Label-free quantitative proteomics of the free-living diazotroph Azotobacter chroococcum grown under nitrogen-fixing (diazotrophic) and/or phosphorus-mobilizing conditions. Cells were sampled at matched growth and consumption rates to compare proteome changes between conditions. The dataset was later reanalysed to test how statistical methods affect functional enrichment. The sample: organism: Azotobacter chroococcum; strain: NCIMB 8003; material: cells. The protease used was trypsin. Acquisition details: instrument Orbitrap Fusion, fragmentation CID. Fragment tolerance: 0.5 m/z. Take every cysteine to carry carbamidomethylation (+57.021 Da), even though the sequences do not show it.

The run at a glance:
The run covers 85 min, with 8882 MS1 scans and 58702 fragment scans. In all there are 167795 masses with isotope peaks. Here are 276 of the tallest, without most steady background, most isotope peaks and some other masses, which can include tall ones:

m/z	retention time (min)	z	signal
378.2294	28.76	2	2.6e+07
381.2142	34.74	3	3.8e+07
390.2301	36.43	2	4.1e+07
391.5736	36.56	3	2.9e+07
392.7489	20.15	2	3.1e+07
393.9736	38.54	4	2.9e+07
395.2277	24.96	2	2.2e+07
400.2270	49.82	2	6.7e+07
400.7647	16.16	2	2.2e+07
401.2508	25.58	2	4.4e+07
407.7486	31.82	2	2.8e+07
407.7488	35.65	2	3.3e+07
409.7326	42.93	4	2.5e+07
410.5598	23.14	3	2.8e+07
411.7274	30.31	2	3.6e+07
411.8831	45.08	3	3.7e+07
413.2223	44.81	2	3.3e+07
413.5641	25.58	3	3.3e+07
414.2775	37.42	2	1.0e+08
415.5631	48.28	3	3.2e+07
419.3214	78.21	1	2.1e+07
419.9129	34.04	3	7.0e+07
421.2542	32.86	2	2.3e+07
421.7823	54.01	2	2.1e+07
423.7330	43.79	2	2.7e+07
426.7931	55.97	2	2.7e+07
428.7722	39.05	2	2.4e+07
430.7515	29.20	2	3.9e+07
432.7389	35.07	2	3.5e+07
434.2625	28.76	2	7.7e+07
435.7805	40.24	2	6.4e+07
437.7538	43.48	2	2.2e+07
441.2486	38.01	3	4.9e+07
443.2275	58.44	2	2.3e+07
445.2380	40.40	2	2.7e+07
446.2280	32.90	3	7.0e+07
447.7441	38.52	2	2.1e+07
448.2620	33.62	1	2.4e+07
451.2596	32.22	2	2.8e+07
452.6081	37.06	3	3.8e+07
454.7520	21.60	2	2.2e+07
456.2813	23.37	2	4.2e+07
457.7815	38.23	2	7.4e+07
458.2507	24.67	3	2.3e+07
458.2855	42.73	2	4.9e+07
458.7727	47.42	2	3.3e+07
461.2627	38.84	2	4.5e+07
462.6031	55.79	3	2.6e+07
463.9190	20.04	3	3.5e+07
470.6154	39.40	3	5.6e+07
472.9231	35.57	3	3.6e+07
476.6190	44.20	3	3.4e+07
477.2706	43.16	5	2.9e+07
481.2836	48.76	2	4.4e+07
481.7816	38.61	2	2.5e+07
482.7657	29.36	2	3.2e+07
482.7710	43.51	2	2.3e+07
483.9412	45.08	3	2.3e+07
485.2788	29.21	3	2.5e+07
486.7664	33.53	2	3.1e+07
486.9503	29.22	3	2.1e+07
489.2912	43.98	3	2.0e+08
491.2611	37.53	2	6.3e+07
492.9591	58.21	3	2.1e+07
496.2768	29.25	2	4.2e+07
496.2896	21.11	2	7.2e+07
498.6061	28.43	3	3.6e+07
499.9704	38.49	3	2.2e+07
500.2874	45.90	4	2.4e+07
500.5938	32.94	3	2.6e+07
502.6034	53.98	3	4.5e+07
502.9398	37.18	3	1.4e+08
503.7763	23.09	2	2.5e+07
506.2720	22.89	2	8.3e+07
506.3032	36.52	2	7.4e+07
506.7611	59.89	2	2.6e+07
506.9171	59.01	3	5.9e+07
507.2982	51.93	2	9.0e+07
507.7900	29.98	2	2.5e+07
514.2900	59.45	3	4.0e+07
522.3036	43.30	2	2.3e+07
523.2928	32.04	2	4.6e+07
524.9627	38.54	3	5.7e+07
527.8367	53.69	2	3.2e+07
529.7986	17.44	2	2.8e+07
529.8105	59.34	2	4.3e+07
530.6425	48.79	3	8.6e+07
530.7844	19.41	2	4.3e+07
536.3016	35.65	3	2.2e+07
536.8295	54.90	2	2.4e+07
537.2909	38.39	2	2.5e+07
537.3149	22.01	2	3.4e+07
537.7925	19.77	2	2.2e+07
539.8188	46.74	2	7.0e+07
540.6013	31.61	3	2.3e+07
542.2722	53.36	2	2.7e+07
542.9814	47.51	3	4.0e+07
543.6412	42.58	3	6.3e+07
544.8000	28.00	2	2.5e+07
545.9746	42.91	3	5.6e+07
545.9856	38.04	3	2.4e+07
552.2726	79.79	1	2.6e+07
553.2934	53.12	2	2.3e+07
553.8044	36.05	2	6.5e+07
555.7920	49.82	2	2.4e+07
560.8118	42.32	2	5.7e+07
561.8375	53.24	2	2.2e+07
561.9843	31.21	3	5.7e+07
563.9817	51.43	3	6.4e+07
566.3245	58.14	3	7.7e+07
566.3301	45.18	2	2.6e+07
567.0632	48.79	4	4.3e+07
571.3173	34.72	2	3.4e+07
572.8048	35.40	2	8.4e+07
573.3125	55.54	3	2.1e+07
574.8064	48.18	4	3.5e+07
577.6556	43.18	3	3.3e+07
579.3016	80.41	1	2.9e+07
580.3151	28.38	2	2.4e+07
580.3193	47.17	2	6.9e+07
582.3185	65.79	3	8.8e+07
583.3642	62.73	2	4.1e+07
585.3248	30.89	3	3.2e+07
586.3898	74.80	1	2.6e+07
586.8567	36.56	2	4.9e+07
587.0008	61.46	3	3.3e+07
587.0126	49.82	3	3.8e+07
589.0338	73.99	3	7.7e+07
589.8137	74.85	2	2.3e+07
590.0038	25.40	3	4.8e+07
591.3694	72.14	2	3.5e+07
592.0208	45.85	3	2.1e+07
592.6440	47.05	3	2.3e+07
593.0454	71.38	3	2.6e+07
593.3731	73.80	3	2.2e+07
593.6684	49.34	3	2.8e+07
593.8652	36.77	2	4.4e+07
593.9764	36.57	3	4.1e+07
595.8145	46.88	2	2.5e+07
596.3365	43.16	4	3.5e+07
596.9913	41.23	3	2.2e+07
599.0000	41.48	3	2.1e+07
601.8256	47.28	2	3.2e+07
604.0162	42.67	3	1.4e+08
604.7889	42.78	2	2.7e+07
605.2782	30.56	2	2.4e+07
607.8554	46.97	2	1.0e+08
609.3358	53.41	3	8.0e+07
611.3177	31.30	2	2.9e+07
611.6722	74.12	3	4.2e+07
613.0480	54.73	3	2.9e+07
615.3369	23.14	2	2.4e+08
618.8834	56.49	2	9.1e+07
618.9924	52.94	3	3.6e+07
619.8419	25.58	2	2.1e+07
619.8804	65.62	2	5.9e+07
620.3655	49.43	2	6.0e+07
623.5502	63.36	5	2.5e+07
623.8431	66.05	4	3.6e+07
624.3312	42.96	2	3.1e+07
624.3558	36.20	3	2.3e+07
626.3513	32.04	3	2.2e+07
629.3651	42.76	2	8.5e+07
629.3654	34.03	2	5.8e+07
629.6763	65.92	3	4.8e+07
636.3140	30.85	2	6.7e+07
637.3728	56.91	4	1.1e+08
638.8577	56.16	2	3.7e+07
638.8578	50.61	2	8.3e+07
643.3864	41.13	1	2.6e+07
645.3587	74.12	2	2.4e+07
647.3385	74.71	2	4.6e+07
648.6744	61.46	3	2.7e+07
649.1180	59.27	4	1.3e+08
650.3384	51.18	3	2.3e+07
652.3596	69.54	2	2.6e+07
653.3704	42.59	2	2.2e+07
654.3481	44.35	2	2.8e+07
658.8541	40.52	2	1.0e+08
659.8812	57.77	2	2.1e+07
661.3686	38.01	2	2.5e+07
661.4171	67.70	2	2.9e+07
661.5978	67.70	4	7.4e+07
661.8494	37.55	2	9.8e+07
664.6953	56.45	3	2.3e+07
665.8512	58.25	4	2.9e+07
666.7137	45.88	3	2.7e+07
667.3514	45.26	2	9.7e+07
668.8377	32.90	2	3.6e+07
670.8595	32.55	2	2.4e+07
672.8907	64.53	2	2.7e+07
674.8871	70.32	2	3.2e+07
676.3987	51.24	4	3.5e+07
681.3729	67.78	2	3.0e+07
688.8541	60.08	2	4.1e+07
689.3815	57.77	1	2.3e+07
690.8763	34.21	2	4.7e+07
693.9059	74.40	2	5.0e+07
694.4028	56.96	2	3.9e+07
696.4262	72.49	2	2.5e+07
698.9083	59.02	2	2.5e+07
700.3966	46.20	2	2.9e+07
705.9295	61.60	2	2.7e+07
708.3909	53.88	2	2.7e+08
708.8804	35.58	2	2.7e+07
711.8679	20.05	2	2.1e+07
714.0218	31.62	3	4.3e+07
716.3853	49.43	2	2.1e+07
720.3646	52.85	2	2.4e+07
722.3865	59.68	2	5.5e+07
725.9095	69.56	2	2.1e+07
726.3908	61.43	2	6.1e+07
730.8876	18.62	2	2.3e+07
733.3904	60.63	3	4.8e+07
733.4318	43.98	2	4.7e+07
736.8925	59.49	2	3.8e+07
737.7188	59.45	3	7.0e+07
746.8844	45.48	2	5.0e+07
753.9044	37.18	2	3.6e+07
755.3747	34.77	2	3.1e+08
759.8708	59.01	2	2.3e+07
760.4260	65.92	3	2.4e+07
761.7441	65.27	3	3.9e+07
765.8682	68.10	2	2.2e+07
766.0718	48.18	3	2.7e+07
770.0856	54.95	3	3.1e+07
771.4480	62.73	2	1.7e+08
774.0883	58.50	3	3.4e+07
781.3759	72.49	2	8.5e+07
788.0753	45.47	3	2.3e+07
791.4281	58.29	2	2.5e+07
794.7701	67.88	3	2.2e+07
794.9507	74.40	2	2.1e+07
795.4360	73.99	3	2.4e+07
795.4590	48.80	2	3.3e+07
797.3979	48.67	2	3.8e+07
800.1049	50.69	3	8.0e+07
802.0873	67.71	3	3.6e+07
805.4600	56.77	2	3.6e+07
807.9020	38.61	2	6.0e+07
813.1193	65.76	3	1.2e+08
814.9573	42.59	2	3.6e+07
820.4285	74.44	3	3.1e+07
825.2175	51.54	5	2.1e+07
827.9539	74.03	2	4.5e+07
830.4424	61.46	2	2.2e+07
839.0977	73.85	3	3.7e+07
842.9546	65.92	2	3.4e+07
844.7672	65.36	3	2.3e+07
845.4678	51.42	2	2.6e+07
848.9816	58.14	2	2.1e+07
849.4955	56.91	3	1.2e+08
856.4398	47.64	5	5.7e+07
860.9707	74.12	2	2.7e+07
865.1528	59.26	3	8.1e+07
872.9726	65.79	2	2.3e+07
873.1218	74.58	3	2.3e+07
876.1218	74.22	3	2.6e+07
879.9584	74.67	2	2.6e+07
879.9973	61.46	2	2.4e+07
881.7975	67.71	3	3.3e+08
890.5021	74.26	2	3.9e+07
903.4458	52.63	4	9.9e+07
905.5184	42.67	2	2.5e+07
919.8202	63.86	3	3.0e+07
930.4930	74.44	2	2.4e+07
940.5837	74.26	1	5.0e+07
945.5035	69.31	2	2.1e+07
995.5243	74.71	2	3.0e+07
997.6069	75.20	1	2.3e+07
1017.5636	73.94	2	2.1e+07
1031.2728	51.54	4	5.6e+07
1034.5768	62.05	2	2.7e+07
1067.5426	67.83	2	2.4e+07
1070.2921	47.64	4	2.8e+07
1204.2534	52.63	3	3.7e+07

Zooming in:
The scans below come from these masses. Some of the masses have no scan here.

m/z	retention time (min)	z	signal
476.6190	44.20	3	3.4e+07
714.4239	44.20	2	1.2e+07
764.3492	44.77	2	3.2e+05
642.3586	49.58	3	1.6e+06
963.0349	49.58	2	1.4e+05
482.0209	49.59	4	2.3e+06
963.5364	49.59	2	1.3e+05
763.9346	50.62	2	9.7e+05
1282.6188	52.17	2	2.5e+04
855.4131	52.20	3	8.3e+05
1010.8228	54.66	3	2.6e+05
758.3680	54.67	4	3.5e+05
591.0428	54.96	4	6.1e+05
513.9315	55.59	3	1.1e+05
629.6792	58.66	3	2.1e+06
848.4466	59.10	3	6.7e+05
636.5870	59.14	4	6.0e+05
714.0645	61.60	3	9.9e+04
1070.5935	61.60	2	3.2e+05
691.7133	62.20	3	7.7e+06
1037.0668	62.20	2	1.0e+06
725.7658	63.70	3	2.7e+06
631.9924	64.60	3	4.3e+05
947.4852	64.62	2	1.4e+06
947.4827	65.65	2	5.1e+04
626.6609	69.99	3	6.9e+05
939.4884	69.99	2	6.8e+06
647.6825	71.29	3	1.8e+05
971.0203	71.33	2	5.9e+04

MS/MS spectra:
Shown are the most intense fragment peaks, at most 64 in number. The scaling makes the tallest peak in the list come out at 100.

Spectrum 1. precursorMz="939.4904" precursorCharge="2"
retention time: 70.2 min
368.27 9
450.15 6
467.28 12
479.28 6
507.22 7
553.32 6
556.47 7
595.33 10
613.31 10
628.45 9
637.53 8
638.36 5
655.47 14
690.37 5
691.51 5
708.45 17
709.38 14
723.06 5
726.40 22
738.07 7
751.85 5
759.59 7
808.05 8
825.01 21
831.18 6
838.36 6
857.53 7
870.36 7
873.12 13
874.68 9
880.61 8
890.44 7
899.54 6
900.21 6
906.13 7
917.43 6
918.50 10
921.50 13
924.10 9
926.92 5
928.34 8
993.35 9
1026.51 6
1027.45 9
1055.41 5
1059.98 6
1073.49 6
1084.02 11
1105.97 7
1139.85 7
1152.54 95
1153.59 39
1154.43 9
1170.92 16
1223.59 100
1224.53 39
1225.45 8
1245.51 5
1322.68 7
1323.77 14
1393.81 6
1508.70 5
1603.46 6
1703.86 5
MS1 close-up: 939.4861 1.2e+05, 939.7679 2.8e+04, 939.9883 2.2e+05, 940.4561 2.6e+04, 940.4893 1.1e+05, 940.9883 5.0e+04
Likeliest peptide: GITVNAVAPGFIDTDMTR
Probability correct: 0.99
Peak annotations:
mz,ion
1055.41,y9+
1152.54,y10+
1223.59,y11+
1322.68,y12+
1393.81,y13+
655.47,b7+
726.40,b8+
880.61,b10+
1027.45,b11+
1703.86,b17+
467.28,b5-H2O+
708.45,b8-H2O+
1153.59,y10+ isotope
1224.53,y11+ isotope

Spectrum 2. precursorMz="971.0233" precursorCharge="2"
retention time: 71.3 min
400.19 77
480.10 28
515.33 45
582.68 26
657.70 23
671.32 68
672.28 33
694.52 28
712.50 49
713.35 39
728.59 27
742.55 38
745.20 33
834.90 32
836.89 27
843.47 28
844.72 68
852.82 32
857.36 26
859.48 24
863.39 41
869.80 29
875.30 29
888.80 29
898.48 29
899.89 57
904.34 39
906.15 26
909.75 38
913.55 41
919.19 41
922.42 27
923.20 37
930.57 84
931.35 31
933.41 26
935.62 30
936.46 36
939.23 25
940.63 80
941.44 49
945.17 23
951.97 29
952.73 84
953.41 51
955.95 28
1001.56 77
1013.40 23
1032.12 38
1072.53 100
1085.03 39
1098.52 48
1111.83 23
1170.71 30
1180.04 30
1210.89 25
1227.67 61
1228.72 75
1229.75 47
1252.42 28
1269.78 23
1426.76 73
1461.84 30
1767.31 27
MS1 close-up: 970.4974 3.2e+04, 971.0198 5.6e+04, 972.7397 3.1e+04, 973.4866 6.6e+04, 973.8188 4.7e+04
Likeliest peptide: PAPDVYLLAASTAGVDPQR
Probability correct: 0.99
Peak annotations:
mz,ion
400.19,y3+
515.33,y4+
671.32,y6+
742.55,y7+
843.47,y8+
930.57,y9+
1001.56,y10+
1072.53,y11+
1461.84,y14+
480.10,b5+
869.80,b8+
940.63,b9+
1098.52,b11+
1426.76,b15+
728.59,a7+
922.42,b9-H2O+ or y18++
672.28,y6+ isotope
941.44,b9+ isotope

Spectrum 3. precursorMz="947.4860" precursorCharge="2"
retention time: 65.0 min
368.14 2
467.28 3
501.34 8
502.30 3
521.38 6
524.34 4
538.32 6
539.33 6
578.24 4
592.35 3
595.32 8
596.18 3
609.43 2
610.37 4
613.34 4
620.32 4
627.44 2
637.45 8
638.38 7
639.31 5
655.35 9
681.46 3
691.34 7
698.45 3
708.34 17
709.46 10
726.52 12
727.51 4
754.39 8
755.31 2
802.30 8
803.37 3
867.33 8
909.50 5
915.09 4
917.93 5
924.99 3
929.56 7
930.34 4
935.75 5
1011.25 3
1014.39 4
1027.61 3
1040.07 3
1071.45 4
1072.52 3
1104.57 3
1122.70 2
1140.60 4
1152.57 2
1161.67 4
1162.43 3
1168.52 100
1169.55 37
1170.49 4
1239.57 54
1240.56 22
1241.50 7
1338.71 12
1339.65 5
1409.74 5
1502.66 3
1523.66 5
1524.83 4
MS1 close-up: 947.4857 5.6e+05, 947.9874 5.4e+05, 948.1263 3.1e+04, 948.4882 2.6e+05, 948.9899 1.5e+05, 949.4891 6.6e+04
Against scan 1, the neutral mass is about 15.99 Da heavier. Shared peaks include scan 1's b7+, b8+ and b11+. Shifted by that mass: scan 1's y9+ to 1071.45, y10+ to 1168.52, y11+ to 1239.57, y13+ to 1409.74.
Likeliest peptide: GITVNAVAPGFIDTDM[Oxidation]TR
Probability correct: 0.99
Peak annotations:
mz,ion
754.39,y6+
867.33,y7+
1014.39,y8+
1071.45,y9+
1168.52,y10+
1239.57,y11+
620.32,y11++
1409.74,y13+
1523.66,y14+
655.35,b7+
726.52,b8+
1027.61,b11+
1140.60,b12+
467.28,b5-H2O+
539.33,b6-NH3+
637.45,b7-H2O+
708.34,b8-H2O+
1122.70,b12-H2O+
627.44,a7+
698.45,a8+
1338.71,y12+ or b14-H2O+
727.51,b8+ isotope
755.31,y6+ isotope
1072.52,y9+ isotope
1169.55,y10+ isotope
1240.56,y11+ isotope
1524.83,y14+ isotope

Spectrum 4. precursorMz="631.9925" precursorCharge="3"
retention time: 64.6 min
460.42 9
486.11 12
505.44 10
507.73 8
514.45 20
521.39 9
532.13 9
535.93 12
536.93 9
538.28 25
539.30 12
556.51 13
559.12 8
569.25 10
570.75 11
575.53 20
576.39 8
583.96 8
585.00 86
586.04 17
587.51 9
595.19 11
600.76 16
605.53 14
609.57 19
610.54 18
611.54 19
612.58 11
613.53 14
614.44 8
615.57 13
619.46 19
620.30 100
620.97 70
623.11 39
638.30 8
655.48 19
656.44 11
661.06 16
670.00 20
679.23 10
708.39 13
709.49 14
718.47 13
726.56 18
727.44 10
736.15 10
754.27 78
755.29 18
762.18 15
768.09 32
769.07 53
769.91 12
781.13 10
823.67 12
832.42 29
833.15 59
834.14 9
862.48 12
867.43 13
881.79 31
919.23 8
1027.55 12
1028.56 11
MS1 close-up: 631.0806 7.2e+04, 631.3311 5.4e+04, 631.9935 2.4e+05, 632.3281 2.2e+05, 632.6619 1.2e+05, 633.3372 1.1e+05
Same neutral mass as scan 3, in a different charge state and at about the same time. The peaks in common include that scan's b7+, b8+, b11+, y6+, y7+ and y11++.
Likeliest peptide: GITVNAVAPGFIDTDM[Oxidation]TR
Probability correct: 0.99
Peak annotations:
mz,ion
538.28,y4+
754.27,y6+
867.43,y7+
507.73,y8++
585.00,y10++
620.30,y11++
919.23,y17++
556.51,b6+
655.48,b7+
726.56,b8+
823.67,b9+
1027.55,b11+
514.45,b11++
709.49,b8-NH3+
670.00,y12++ or b14-H2O++
862.48,y16++ or b10-H2O+
539.30,y4+ isotope
727.44,b8+ isotope
755.29,y6+ isotope

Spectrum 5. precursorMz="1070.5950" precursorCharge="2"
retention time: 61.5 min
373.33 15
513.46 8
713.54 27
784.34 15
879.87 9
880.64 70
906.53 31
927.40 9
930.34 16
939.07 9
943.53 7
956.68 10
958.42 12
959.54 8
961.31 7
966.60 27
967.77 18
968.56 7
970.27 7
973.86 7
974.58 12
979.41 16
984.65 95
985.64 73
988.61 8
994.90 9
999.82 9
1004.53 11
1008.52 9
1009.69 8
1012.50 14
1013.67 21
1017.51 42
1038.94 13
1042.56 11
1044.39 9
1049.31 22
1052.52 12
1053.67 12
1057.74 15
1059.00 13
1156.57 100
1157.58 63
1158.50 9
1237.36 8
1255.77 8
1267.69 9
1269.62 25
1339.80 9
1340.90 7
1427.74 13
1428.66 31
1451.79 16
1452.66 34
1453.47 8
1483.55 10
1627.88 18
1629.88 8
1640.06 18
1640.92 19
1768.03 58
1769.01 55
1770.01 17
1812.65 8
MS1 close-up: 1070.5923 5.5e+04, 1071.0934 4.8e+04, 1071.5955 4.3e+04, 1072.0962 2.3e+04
Likeliest peptide: KSIAITVGTLPEEGSGVQPSVA
Probability correct: 0.90
Peak annotations:
mz,ion
373.33,y4+
1156.57,y12+
1269.62,y13+
1427.74,y15+
1627.88,y17+
513.46,b5+
713.54,b7+
984.65,b10+
1339.80,b13+
1640.06,b17+
1768.03,b18+
784.34,y9-NH3+
1042.56,y11-NH3+
966.60,b10-H2O+
956.68,a10+
967.77,b10-H2O+ isotope
985.64,b10+ isotope
1157.58,y12+ isotope
1340.90,b13+ isotope
1640.92,b17+ isotope
1769.01,b18+ isotope

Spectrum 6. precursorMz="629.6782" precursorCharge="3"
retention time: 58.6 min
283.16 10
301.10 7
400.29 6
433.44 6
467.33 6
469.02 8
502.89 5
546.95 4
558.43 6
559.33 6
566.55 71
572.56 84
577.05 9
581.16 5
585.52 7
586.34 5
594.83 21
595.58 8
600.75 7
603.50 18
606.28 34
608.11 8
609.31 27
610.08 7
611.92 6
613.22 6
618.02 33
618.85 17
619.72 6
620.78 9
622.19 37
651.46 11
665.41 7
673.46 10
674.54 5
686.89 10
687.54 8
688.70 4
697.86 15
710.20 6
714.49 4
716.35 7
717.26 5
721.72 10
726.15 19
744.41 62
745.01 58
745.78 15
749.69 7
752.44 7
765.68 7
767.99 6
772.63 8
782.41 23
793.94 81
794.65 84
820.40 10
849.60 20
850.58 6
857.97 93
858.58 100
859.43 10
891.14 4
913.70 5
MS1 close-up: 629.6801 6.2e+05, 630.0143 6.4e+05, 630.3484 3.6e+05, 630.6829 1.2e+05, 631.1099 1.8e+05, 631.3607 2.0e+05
Likeliest peptide: ATQVDALAIAIGTSHGAYK
Probability correct: 0.99
Peak annotations:
mz,ion
820.40,y8+
467.33,y9++
502.89,y10++
559.33,y11++
594.83,y12++
651.46,y13++
686.89,y14++
744.41,y15++
793.94,y16++
857.97,y17++
572.56,y17+++
606.28,y18+++
301.10,b3+
400.29,b4+
283.16,b3-H2O+
752.44,b8-H2O+
469.02,b10-H2O++

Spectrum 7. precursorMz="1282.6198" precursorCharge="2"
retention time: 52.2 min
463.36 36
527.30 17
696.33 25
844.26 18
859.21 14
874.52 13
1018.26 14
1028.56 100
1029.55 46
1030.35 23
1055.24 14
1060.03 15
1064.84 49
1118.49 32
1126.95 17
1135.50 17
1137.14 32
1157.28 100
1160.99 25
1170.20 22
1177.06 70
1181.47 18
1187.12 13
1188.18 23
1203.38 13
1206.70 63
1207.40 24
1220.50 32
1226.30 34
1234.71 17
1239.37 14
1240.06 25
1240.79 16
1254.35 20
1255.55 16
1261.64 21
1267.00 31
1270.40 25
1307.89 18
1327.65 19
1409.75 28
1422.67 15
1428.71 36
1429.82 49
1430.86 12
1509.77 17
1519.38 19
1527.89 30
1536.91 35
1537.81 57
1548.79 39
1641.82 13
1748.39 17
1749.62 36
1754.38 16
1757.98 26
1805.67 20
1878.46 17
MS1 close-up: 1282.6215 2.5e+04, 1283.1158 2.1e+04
Likeliest peptide: NTDTEKQGYVTGLEPGTSFSYNR
Probability correct: 0.90
Peak annotations:
mz,ion
1028.56,y9+
1157.28,y10+
1327.65,y12+
1428.71,y13+
1527.89,y14+
1536.91,b14+
1509.77,y14-H2O+
1118.49,b10-H2O+
874.52,y7+ or b8+
1029.55,y9+ isotope

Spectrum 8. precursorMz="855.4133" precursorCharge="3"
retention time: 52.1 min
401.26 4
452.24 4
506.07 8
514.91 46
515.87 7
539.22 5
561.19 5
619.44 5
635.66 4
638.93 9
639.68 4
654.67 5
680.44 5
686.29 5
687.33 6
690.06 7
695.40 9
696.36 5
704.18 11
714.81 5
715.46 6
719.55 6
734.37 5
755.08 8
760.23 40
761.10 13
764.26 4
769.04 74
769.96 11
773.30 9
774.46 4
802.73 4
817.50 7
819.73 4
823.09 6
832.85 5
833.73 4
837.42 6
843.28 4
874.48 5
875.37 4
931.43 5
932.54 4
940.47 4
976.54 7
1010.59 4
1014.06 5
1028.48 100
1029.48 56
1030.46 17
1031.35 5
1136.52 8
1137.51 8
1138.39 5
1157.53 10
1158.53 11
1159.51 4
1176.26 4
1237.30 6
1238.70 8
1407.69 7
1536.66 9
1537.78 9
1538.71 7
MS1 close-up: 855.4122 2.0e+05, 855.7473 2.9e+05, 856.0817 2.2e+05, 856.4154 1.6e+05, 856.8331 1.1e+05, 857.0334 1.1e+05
The same neutral mass as scan 7, in a different charge state and at about the same time. The peaks in common include scan 7's b14+, y9+ and y10+.
Likeliest peptide: NTDTEKQGYVTGLEPGTSFSYNR
Probability correct: 0.99
Peak annotations:
mz,ion
452.24,y3+
539.22,y4+
686.29,y5+
773.30,y6+
931.43,y8+
1028.48,y9+
514.91,y9++
1157.53,y10+
714.81,y13++
561.19,b5+
1136.52,b10+
619.44,b11++
1407.69,b13+
704.18,b13++
1536.66,b14+
769.04,b14++
638.93,b12-H2O++
695.40,b13-H2O++
760.23,b14-H2O++ or b14-NH3++
774.46,y6+ isotope
1029.48,y9+ isotope
1537.78,b14+ isotope

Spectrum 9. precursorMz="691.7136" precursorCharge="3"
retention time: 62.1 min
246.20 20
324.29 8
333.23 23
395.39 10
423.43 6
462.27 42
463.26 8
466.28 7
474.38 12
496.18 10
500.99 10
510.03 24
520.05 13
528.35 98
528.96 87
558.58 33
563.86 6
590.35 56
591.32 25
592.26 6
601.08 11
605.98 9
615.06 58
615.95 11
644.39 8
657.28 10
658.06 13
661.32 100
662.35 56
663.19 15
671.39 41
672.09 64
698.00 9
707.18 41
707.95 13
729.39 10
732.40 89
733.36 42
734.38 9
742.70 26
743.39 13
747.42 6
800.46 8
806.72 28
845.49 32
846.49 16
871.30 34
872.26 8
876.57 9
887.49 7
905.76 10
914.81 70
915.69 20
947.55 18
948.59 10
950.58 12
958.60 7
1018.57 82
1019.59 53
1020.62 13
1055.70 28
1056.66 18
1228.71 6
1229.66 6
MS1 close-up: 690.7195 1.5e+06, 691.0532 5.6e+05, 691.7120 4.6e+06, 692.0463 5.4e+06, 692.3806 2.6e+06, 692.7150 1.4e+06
Likeliest peptide: AFADKLTEAAPLIAAQESAR
Probability correct: 0.99
Peak annotations:
mz,ion
246.20,y2+
333.23,y3+
462.27,y4+
590.35,y5+
661.32,y6+
732.40,y7+
845.49,y8+
423.43,y8++
958.60,y9+
1055.70,y10+
528.35,y10++
563.86,y11++
747.42,b7+
876.57,b8+
947.55,b9+
474.38,b9++
1018.57,b10+
510.03,b10++
558.58,b11++
1228.71,b12+
615.06,b12++
671.39,b13++
707.18,b14++
742.70,b15++
806.72,b16++
871.30,b17++
914.81,b18++
644.39,y6-NH3+
729.39,b7-H2O+
500.99,b10-H2O++
605.98,b12-H2O++
698.00,b14-H2O++
905.76,b18-H2O++
463.26,y4+ isotope
591.32,y5+ isotope
662.35,y6+ isotope
733.36,y7+ isotope
846.49,y8+ isotope
948.59,b9+ isotope
1019.59,b10+ isotope
1056.66,y10+ isotope

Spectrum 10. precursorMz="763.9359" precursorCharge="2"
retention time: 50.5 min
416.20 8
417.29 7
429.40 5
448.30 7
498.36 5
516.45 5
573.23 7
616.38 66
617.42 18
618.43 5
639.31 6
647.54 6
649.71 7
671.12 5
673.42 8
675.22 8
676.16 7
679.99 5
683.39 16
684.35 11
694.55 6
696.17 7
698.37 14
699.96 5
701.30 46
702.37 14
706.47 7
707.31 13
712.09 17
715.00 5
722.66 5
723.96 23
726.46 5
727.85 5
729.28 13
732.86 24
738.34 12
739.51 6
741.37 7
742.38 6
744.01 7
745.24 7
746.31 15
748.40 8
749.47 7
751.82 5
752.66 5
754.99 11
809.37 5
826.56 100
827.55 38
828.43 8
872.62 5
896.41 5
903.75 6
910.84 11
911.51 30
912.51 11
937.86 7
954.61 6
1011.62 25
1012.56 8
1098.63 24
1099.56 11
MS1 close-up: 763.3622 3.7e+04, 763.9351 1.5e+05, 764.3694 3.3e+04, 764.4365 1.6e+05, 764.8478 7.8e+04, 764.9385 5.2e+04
Likeliest peptide: VSEISGQPIPASLTK
Probability correct: 0.99
Peak annotations:
mz,ion
448.30,y4+
616.38,y6+
826.56,y8+
954.61,y9+
1011.62,y10+
1098.63,y11+
573.23,b6+
701.30,b7+
911.51,b9+
498.36,b5-H2O+
683.39,b7-H2O+
754.99,prec-H2O++
617.42,y6+ isotope
702.37,b7+ isotope
827.55,y8+ isotope
912.51,b9+ isotope
1012.56,y10+ isotope
1099.56,y11+ isotope

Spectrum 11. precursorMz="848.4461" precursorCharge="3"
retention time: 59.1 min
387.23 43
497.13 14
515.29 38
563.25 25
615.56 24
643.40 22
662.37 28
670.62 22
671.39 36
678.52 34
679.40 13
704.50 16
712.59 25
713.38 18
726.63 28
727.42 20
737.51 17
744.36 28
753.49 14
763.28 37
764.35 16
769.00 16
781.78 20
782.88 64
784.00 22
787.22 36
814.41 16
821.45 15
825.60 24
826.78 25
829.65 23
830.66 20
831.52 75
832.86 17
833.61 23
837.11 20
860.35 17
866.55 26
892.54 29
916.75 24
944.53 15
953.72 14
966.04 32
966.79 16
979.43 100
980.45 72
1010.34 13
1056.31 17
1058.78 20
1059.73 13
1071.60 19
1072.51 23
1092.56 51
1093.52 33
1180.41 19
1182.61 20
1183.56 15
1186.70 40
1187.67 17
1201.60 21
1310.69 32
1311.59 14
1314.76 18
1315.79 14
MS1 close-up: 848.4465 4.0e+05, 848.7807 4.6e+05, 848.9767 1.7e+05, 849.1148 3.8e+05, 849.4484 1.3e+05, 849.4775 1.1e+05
Likeliest peptide: AINEGKVLFVDQHLSETVEQMR
Probability correct: 0.99
Peak annotations:
mz,ion
563.25,y4+
662.37,y5+
763.28,y6+
892.54,y7+
979.43,y8+
1092.56,y9+
615.56,y10++
860.35,y14++
916.75,y15++
966.04,y16++
1058.78,y18++
1180.41,y20++
787.22,y20+++
712.59,b7+
825.60,b8+
1071.60,b10+
1186.70,b11+
1314.76,b12+
726.63,b13++
782.88,b14++
826.78,b15++
764.35,y6+ isotope
980.45,y8+ isotope
1093.52,y9+ isotope
1187.67,b11+ isotope
1315.79,b12+ isotope

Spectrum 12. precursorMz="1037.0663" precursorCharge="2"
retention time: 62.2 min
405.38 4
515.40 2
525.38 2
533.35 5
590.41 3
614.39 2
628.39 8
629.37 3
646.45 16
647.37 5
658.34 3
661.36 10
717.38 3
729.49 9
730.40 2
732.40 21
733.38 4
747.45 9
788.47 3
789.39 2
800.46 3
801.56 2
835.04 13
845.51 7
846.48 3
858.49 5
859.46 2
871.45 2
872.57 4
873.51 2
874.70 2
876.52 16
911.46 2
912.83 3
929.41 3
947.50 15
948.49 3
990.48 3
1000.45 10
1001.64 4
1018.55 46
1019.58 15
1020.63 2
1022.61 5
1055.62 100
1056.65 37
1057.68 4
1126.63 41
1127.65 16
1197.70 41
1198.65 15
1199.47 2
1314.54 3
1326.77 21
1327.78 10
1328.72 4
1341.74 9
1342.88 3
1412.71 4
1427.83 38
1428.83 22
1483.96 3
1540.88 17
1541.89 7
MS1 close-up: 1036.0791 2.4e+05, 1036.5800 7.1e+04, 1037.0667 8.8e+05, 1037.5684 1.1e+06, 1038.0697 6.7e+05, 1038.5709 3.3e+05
Same neutral mass as scan 9, at another charge and at about the same time. Shared peaks include scan 9's b8+, b9+, b10+, y5+, y6+, y7+, y8+ and y10+.
Likeliest peptide: AFADKLTEAAPLIAAQESAR
Probability correct: 0.99
Peak annotations:
mz,ion
590.41,y5+
661.36,y6+
732.40,y7+
845.51,y8+
1055.62,y10+
1126.63,y11+
1197.70,y12+
1326.77,y13+
1427.83,y14+
1540.88,y15+
835.04,y16++
533.35,b5+
646.45,b6+
747.45,b7+
876.52,b8+
947.50,b9+
1018.55,b10+
1341.74,b13+
1412.71,b14+
1483.96,b15+
515.40,b5-H2O+
628.39,b6-H2O+
729.49,b7-H2O+
858.49,b8-H2O+
1000.45,b10-H2O+
647.37,b6+ isotope
733.38,y7+ isotope
846.48,y8+ isotope
948.49,b9+ isotope
1019.58,b10+ isotope
1056.65,y10+ isotope
1127.65,y11+ isotope
1198.65,y12+ isotope
1327.78,y13+ isotope
1342.88,b13+ isotope
1428.83,y14+ isotope
1541.89,y15+ isotope

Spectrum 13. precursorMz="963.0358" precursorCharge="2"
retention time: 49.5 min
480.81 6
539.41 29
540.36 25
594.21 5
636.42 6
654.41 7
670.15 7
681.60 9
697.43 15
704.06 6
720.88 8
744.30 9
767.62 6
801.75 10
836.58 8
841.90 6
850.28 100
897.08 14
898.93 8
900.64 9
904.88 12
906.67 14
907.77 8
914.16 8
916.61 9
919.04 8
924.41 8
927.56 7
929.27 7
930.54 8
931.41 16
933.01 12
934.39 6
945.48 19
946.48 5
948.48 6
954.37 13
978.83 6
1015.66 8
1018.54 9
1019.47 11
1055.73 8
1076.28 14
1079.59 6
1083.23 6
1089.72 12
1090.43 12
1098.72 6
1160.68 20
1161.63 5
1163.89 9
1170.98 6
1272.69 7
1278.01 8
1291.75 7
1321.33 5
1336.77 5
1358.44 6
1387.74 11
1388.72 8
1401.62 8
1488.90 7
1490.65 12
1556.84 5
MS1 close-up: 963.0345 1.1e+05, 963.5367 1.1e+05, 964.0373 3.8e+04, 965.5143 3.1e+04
Likeliest peptide: ILPLAQEAAGGHLDGIGHR
Probability correct: 0.99
Peak annotations:
mz,ion
539.41,y5+
654.41,y6+
767.62,y7+
1018.54,y10+
1089.72,y11+
1160.68,y12+
1488.90,y15+
801.75,y16++
850.28,y17++
906.67,y18++
836.58,b8+
1556.84,b16+
1272.69,y13-NH3+
954.37,prec-H2O++
1161.63,y12+ isotope

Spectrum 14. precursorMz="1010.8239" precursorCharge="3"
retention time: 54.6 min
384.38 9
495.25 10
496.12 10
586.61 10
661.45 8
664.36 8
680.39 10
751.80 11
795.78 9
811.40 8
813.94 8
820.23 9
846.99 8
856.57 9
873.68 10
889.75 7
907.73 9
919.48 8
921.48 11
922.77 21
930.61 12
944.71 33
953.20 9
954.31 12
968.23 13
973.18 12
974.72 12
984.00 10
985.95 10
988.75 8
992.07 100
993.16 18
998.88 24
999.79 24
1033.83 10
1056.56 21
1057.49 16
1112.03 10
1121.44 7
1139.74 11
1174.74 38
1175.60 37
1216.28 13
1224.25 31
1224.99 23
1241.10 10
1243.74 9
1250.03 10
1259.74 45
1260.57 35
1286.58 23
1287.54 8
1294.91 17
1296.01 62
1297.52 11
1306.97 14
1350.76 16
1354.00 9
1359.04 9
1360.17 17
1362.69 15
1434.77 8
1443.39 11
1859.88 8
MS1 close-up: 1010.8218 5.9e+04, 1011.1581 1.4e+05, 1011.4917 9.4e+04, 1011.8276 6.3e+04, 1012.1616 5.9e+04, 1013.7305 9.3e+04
Likeliest peptide: EALQAAVANYRGEELEDDHEEGALICK
Probability correct: 0.99
Peak annotations:
mz,ion
661.45,y6+
919.48,y8+
1056.56,y9+
1286.58,y11+
922.77,y16++
1174.74,y20++
1224.25,y21++
1259.74,y22++
1294.91,y23++
1359.04,y24++
751.80,b14++
1859.88,b17+
930.61,b17++
1121.44,b20++
1250.03,b23++
1362.69,b25++
495.25,b5-H2O+
921.48,b17-H2O++
1112.03,b20-H2O++
1057.49,y9+ isotope
1287.54,y11+ isotope

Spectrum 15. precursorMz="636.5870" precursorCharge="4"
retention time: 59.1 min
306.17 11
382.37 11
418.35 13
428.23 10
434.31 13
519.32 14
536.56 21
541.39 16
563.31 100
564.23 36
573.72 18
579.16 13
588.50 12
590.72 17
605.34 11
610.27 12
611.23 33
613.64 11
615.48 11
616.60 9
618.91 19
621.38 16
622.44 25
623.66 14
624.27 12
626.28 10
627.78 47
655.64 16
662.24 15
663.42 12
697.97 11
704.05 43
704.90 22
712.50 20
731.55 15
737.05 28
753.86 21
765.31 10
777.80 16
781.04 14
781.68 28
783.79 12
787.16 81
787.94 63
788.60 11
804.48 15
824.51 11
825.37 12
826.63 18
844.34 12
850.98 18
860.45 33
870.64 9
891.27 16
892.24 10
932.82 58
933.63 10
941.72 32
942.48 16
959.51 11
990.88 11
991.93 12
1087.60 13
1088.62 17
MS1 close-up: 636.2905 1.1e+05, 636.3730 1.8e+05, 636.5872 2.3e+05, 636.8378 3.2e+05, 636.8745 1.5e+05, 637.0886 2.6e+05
Same neutral mass as scan 11, at another charge and at about the same time. The peaks in common include scan 11's b7+, b8+, b15++, y4+, y5+ and y10++.
Likeliest peptide: AINEGKVLFVDQHLSETVEQMR
Probability correct: 0.99
Peak annotations:
mz,ion
306.17,y2+
434.31,y3+
563.31,y4+
662.24,y5+
382.37,y6++
615.48,y10++
737.05,y12++
428.23,b4+
712.50,b7+
825.37,b8+
536.56,b10++
826.63,b15++
891.27,b16++
941.72,b17++
704.05,b19+++
564.23,y4+ isotope

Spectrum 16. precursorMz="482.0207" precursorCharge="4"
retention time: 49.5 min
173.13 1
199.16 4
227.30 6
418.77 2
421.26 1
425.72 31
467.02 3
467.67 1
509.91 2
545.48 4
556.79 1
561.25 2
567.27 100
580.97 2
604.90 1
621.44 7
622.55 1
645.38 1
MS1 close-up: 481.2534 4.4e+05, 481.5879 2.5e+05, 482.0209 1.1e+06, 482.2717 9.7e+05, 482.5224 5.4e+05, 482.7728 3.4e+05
Likeliest peptide: ILPLAQEAAGGHLDGIGHR
Probability correct: 0.90
Peak annotations:
mz,ion
509.91,y10++
545.48,y11++
580.97,y12++
567.27,y17+++
227.30,b2+
199.16,a2+

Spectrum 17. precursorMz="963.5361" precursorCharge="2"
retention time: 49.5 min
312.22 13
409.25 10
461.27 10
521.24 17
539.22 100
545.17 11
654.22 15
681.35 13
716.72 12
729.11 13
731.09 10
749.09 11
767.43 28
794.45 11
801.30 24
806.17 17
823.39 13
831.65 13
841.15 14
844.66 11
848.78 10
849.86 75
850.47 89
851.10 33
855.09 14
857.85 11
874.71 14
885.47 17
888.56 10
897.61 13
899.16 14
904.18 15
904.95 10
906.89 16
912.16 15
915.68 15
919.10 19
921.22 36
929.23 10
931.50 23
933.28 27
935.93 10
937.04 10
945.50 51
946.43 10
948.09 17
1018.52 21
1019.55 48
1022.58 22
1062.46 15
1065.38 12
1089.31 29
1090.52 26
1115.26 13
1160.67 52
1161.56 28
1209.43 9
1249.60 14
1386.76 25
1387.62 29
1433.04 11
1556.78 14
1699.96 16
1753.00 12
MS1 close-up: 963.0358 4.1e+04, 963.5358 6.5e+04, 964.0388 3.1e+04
Likeliest peptide: ILPLAQEAAGGHLDGIGHR selected as M+1
Probability correct: 0.99
Peak annotations:
mz,ion
312.22,y2+
539.22,y5+
654.22,y6+
767.43,y7+
1018.52,y10+
1160.67,y12+
849.86,y17++
1386.76,b14+
1556.78,b16+
521.24,y5-H2O+
409.25,a4+
1161.56,y12+ isotope

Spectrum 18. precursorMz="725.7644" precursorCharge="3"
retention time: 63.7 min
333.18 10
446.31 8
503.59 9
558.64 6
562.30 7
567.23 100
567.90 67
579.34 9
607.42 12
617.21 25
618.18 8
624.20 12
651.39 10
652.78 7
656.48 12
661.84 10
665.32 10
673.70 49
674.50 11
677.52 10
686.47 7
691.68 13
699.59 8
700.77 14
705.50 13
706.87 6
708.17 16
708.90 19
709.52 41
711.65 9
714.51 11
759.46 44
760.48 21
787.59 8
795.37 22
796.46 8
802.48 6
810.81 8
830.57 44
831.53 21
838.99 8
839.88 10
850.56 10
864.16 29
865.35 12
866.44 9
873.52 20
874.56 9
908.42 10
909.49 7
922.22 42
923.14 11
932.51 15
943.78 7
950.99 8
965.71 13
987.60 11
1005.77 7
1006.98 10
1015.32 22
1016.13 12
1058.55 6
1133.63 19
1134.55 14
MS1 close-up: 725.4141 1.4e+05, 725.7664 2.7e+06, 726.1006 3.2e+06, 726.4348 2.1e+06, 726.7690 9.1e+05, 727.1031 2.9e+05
Likeliest peptide: NPVKLPAGVEINLAGQQLSVK
Probability correct: 0.90
Peak annotations:
mz,ion
333.18,y3+
446.31,y4+
759.46,y7+
830.57,y8+
943.78,y9+
1005.77,b10+
503.59,b10++
617.21,b12++
673.70,b13++
708.90,b14++
922.22,b18++
965.71,b19++
1015.32,b20++
760.48,y7+ isotope
831.53,y8+ isotope

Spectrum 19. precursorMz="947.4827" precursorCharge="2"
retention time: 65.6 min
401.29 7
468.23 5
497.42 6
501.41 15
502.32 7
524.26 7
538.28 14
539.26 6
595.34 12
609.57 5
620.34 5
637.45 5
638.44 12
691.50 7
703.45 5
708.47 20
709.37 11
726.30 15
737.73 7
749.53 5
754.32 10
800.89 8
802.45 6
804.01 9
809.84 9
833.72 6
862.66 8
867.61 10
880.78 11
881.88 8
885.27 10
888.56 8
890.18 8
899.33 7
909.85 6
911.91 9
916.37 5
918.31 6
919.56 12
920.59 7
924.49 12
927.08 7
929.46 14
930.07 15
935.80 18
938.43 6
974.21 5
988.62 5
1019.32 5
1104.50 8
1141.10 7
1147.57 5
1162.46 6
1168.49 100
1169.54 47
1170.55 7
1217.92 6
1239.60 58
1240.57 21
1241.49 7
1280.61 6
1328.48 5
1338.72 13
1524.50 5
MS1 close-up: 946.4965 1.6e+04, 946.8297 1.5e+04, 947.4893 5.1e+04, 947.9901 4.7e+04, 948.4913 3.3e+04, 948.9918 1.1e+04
Same neutral mass as scan 4, in a different charge state. Recurring here: scan 4's b8+, y4+, y6+, y7+ and y11++.
Likeliest peptide: GITVNAVAPGFIDTDM[Oxidation]TR
Probability correct: 0.90
Peak annotations:
mz,ion
538.28,y4+
754.32,y6+
867.61,y7+
1168.49,y10+
1239.60,y11+
620.34,y11++
1338.72,y12+
726.30,b8+
468.23,b5-NH3+
637.45,b7-H2O+
638.44,b7-NH3+
708.47,b8-H2O+
862.66,y16++ or b10-H2O+
1169.54,y10+ isotope
1240.57,y11+ isotope

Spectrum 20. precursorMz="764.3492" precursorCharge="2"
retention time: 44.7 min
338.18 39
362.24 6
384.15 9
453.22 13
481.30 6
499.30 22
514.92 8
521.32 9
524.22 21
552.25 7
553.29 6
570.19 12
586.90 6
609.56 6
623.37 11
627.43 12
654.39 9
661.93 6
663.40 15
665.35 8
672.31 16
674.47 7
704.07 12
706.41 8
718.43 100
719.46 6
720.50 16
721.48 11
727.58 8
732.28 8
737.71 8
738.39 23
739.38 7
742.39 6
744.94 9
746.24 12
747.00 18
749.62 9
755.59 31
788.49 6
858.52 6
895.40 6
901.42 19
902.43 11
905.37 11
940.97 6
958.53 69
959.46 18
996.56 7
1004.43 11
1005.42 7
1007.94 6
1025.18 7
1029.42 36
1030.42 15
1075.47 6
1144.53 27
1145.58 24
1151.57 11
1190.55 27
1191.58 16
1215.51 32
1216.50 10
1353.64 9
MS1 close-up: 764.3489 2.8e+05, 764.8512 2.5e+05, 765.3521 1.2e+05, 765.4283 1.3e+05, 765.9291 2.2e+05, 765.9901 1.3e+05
Likeliest peptide: SPQADAGYDVADYR
Probability correct: 0.99
Peak annotations:
mz,ion
338.18,y2+
453.22,y3+
524.22,y4+
623.37,y5+
738.39,y6+
901.42,y7+
958.53,y8+
1029.42,y9+
1144.53,y10+
1215.51,y11+
672.31,y12++
384.15,b4+
499.30,b5+
570.19,b6+
627.43,b7+
905.37,b9+
1004.43,b10+
1075.47,b11+
1190.55,b12+
1353.64,b13+
663.40,y12-H2O++
481.30,b5-H2O+
552.25,b6-H2O+
755.59,prec-H2O++
739.38,y6+ isotope
902.43,y7+ isotope
959.46,y8+ isotope
1005.42,b10+ isotope
1030.42,y9+ isotope
1145.58,y10+ isotope
1191.58,b12+ isotope
1216.50,y11+ isotope

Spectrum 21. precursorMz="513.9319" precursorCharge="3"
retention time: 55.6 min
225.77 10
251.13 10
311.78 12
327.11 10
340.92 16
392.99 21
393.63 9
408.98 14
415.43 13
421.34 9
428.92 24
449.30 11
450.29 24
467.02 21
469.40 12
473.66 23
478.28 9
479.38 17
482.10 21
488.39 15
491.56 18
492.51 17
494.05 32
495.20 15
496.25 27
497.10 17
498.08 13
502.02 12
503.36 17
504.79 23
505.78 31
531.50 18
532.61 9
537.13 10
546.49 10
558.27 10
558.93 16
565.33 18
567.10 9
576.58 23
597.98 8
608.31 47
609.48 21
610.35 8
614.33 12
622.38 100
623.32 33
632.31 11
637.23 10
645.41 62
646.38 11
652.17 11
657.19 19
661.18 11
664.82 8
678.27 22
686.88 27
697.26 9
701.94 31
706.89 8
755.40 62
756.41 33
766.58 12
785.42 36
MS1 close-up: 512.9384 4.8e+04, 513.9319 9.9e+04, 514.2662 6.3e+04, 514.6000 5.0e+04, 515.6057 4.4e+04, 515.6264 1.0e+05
Likeliest peptide: HLLDEFYGDFRK
Probability correct: 0.99
Peak annotations:
mz,ion
450.29,y3+
565.33,y4+
622.38,y5+
785.42,y6+
467.02,y7++
531.50,y8++
645.41,y10++
701.94,y11++
251.13,b2+
608.31,b5+
755.40,b6+
488.39,b8++
479.38,b8-H2O++ or b4+
609.48,b5+ isotope
623.32,y5+ isotope
756.41,b6+ isotope

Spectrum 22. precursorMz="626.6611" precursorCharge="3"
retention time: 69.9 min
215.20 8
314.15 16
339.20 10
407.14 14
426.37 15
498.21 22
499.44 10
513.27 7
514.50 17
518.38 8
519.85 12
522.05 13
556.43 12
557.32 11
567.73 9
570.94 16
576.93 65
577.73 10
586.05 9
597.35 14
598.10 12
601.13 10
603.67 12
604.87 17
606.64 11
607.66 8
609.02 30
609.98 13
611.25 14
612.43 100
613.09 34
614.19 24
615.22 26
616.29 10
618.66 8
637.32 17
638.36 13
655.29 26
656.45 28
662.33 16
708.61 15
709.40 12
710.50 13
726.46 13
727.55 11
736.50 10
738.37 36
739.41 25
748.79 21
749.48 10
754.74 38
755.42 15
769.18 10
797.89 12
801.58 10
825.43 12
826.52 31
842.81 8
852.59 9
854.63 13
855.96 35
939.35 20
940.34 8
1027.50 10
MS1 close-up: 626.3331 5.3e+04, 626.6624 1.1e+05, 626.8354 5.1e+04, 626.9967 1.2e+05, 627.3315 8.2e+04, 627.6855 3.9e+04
Same neutral mass as scan 1, at another charge and at about the same time. Shared peaks include that scan's b7+, b8+ and b11+.
Likeliest peptide: GITVNAVAPGFIDTDMTR
Probability correct: 0.99
Peak annotations:
mz,ion
407.14,y3+
522.05,y4+
738.37,y6+
426.37,y7++
576.93,y10++
612.43,y11++
754.74,y14++
854.63,y16++
556.43,b6+
655.29,b7+
726.46,b8+
1027.50,b11+
514.50,b11++
570.94,b12++
736.50,b15++
852.59,b17++
637.32,b7-H2O+

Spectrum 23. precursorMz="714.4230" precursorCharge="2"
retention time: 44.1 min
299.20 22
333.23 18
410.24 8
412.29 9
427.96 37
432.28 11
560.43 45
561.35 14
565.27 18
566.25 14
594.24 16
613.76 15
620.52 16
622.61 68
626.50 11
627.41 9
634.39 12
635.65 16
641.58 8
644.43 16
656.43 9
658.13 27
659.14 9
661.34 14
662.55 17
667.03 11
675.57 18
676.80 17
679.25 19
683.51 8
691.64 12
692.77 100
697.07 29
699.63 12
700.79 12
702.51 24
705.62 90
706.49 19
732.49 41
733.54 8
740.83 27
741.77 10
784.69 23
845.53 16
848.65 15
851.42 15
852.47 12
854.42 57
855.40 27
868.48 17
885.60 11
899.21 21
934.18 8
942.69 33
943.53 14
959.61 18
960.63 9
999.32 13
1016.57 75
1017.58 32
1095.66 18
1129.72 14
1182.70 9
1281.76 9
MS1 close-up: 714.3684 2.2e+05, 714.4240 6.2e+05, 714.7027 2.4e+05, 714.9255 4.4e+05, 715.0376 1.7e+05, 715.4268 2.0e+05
Likeliest peptide: IANLGNLGDKVSVK
Probability correct: 0.99
Peak annotations:
mz,ion
333.23,y3+
432.28,y4+
560.43,y5+
675.57,y6+
732.49,y7+
845.53,y8+
959.61,y9+
1016.57,y10+
1129.72,y11+
622.61,y12++
658.13,y13++
299.20,b3+
412.29,b4+
868.48,b9+
1095.66,b11+
1182.70,b12+
1281.76,b13+
851.42,b9-NH3+
565.27,b6-H2O+ or y11++
705.62,prec-H2O++
561.35,y5+ isotope
733.54,y7+ isotope
960.63,y9+ isotope
1017.58,y10+ isotope

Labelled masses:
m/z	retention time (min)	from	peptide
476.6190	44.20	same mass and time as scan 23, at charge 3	IANLGNLGDKVSVK
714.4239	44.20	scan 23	IANLGNLGDKVSVK
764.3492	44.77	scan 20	SPQADAGYDVADYR
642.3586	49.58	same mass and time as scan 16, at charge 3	ILPLAQEAAGGHLDGIGHR
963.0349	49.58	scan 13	ILPLAQEAAGGHLDGIGHR
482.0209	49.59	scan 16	ILPLAQEAAGGHLDGIGHR
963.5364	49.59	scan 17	ILPLAQEAAGGHLDGIGHR selected as M+1
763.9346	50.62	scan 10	VSEISGQPIPASLTK
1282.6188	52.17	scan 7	NTDTEKQGYVTGLEPGTSFSYNR
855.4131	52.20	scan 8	NTDTEKQGYVTGLEPGTSFSYNR
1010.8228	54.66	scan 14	EALQAAVANYRGEELEDDHEEGALICK
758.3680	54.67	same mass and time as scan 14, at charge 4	EALQAAVANYRGEELEDDHEEGALICK
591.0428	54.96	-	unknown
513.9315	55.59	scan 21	HLLDEFYGDFRK
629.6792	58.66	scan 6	ATQVDALAIAIGTSHGAYK
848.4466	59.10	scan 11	AINEGKVLFVDQHLSETVEQMR
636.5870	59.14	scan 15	AINEGKVLFVDQHLSETVEQMR
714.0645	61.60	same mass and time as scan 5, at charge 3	KSIAITVGTLPEEGSGVQPSVA
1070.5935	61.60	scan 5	KSIAITVGTLPEEGSGVQPSVA
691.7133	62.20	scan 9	AFADKLTEAAPLIAAQESAR
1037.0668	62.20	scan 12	AFADKLTEAAPLIAAQESAR
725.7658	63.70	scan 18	NPVKLPAGVEINLAGQQLSVK
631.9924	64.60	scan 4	GITVNAVAPGFIDTDM[Oxidation]TR
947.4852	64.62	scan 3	GITVNAVAPGFIDTDM[Oxidation]TR
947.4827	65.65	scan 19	GITVNAVAPGFIDTDM[Oxidation]TR
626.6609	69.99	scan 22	GITVNAVAPGFIDTDMTR
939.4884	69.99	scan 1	GITVNAVAPGFIDTDMTR
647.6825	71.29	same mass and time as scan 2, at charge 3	PAPDVYLLAASTAGVDPQR
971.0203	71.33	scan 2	PAPDVYLLAASTAGVDPQR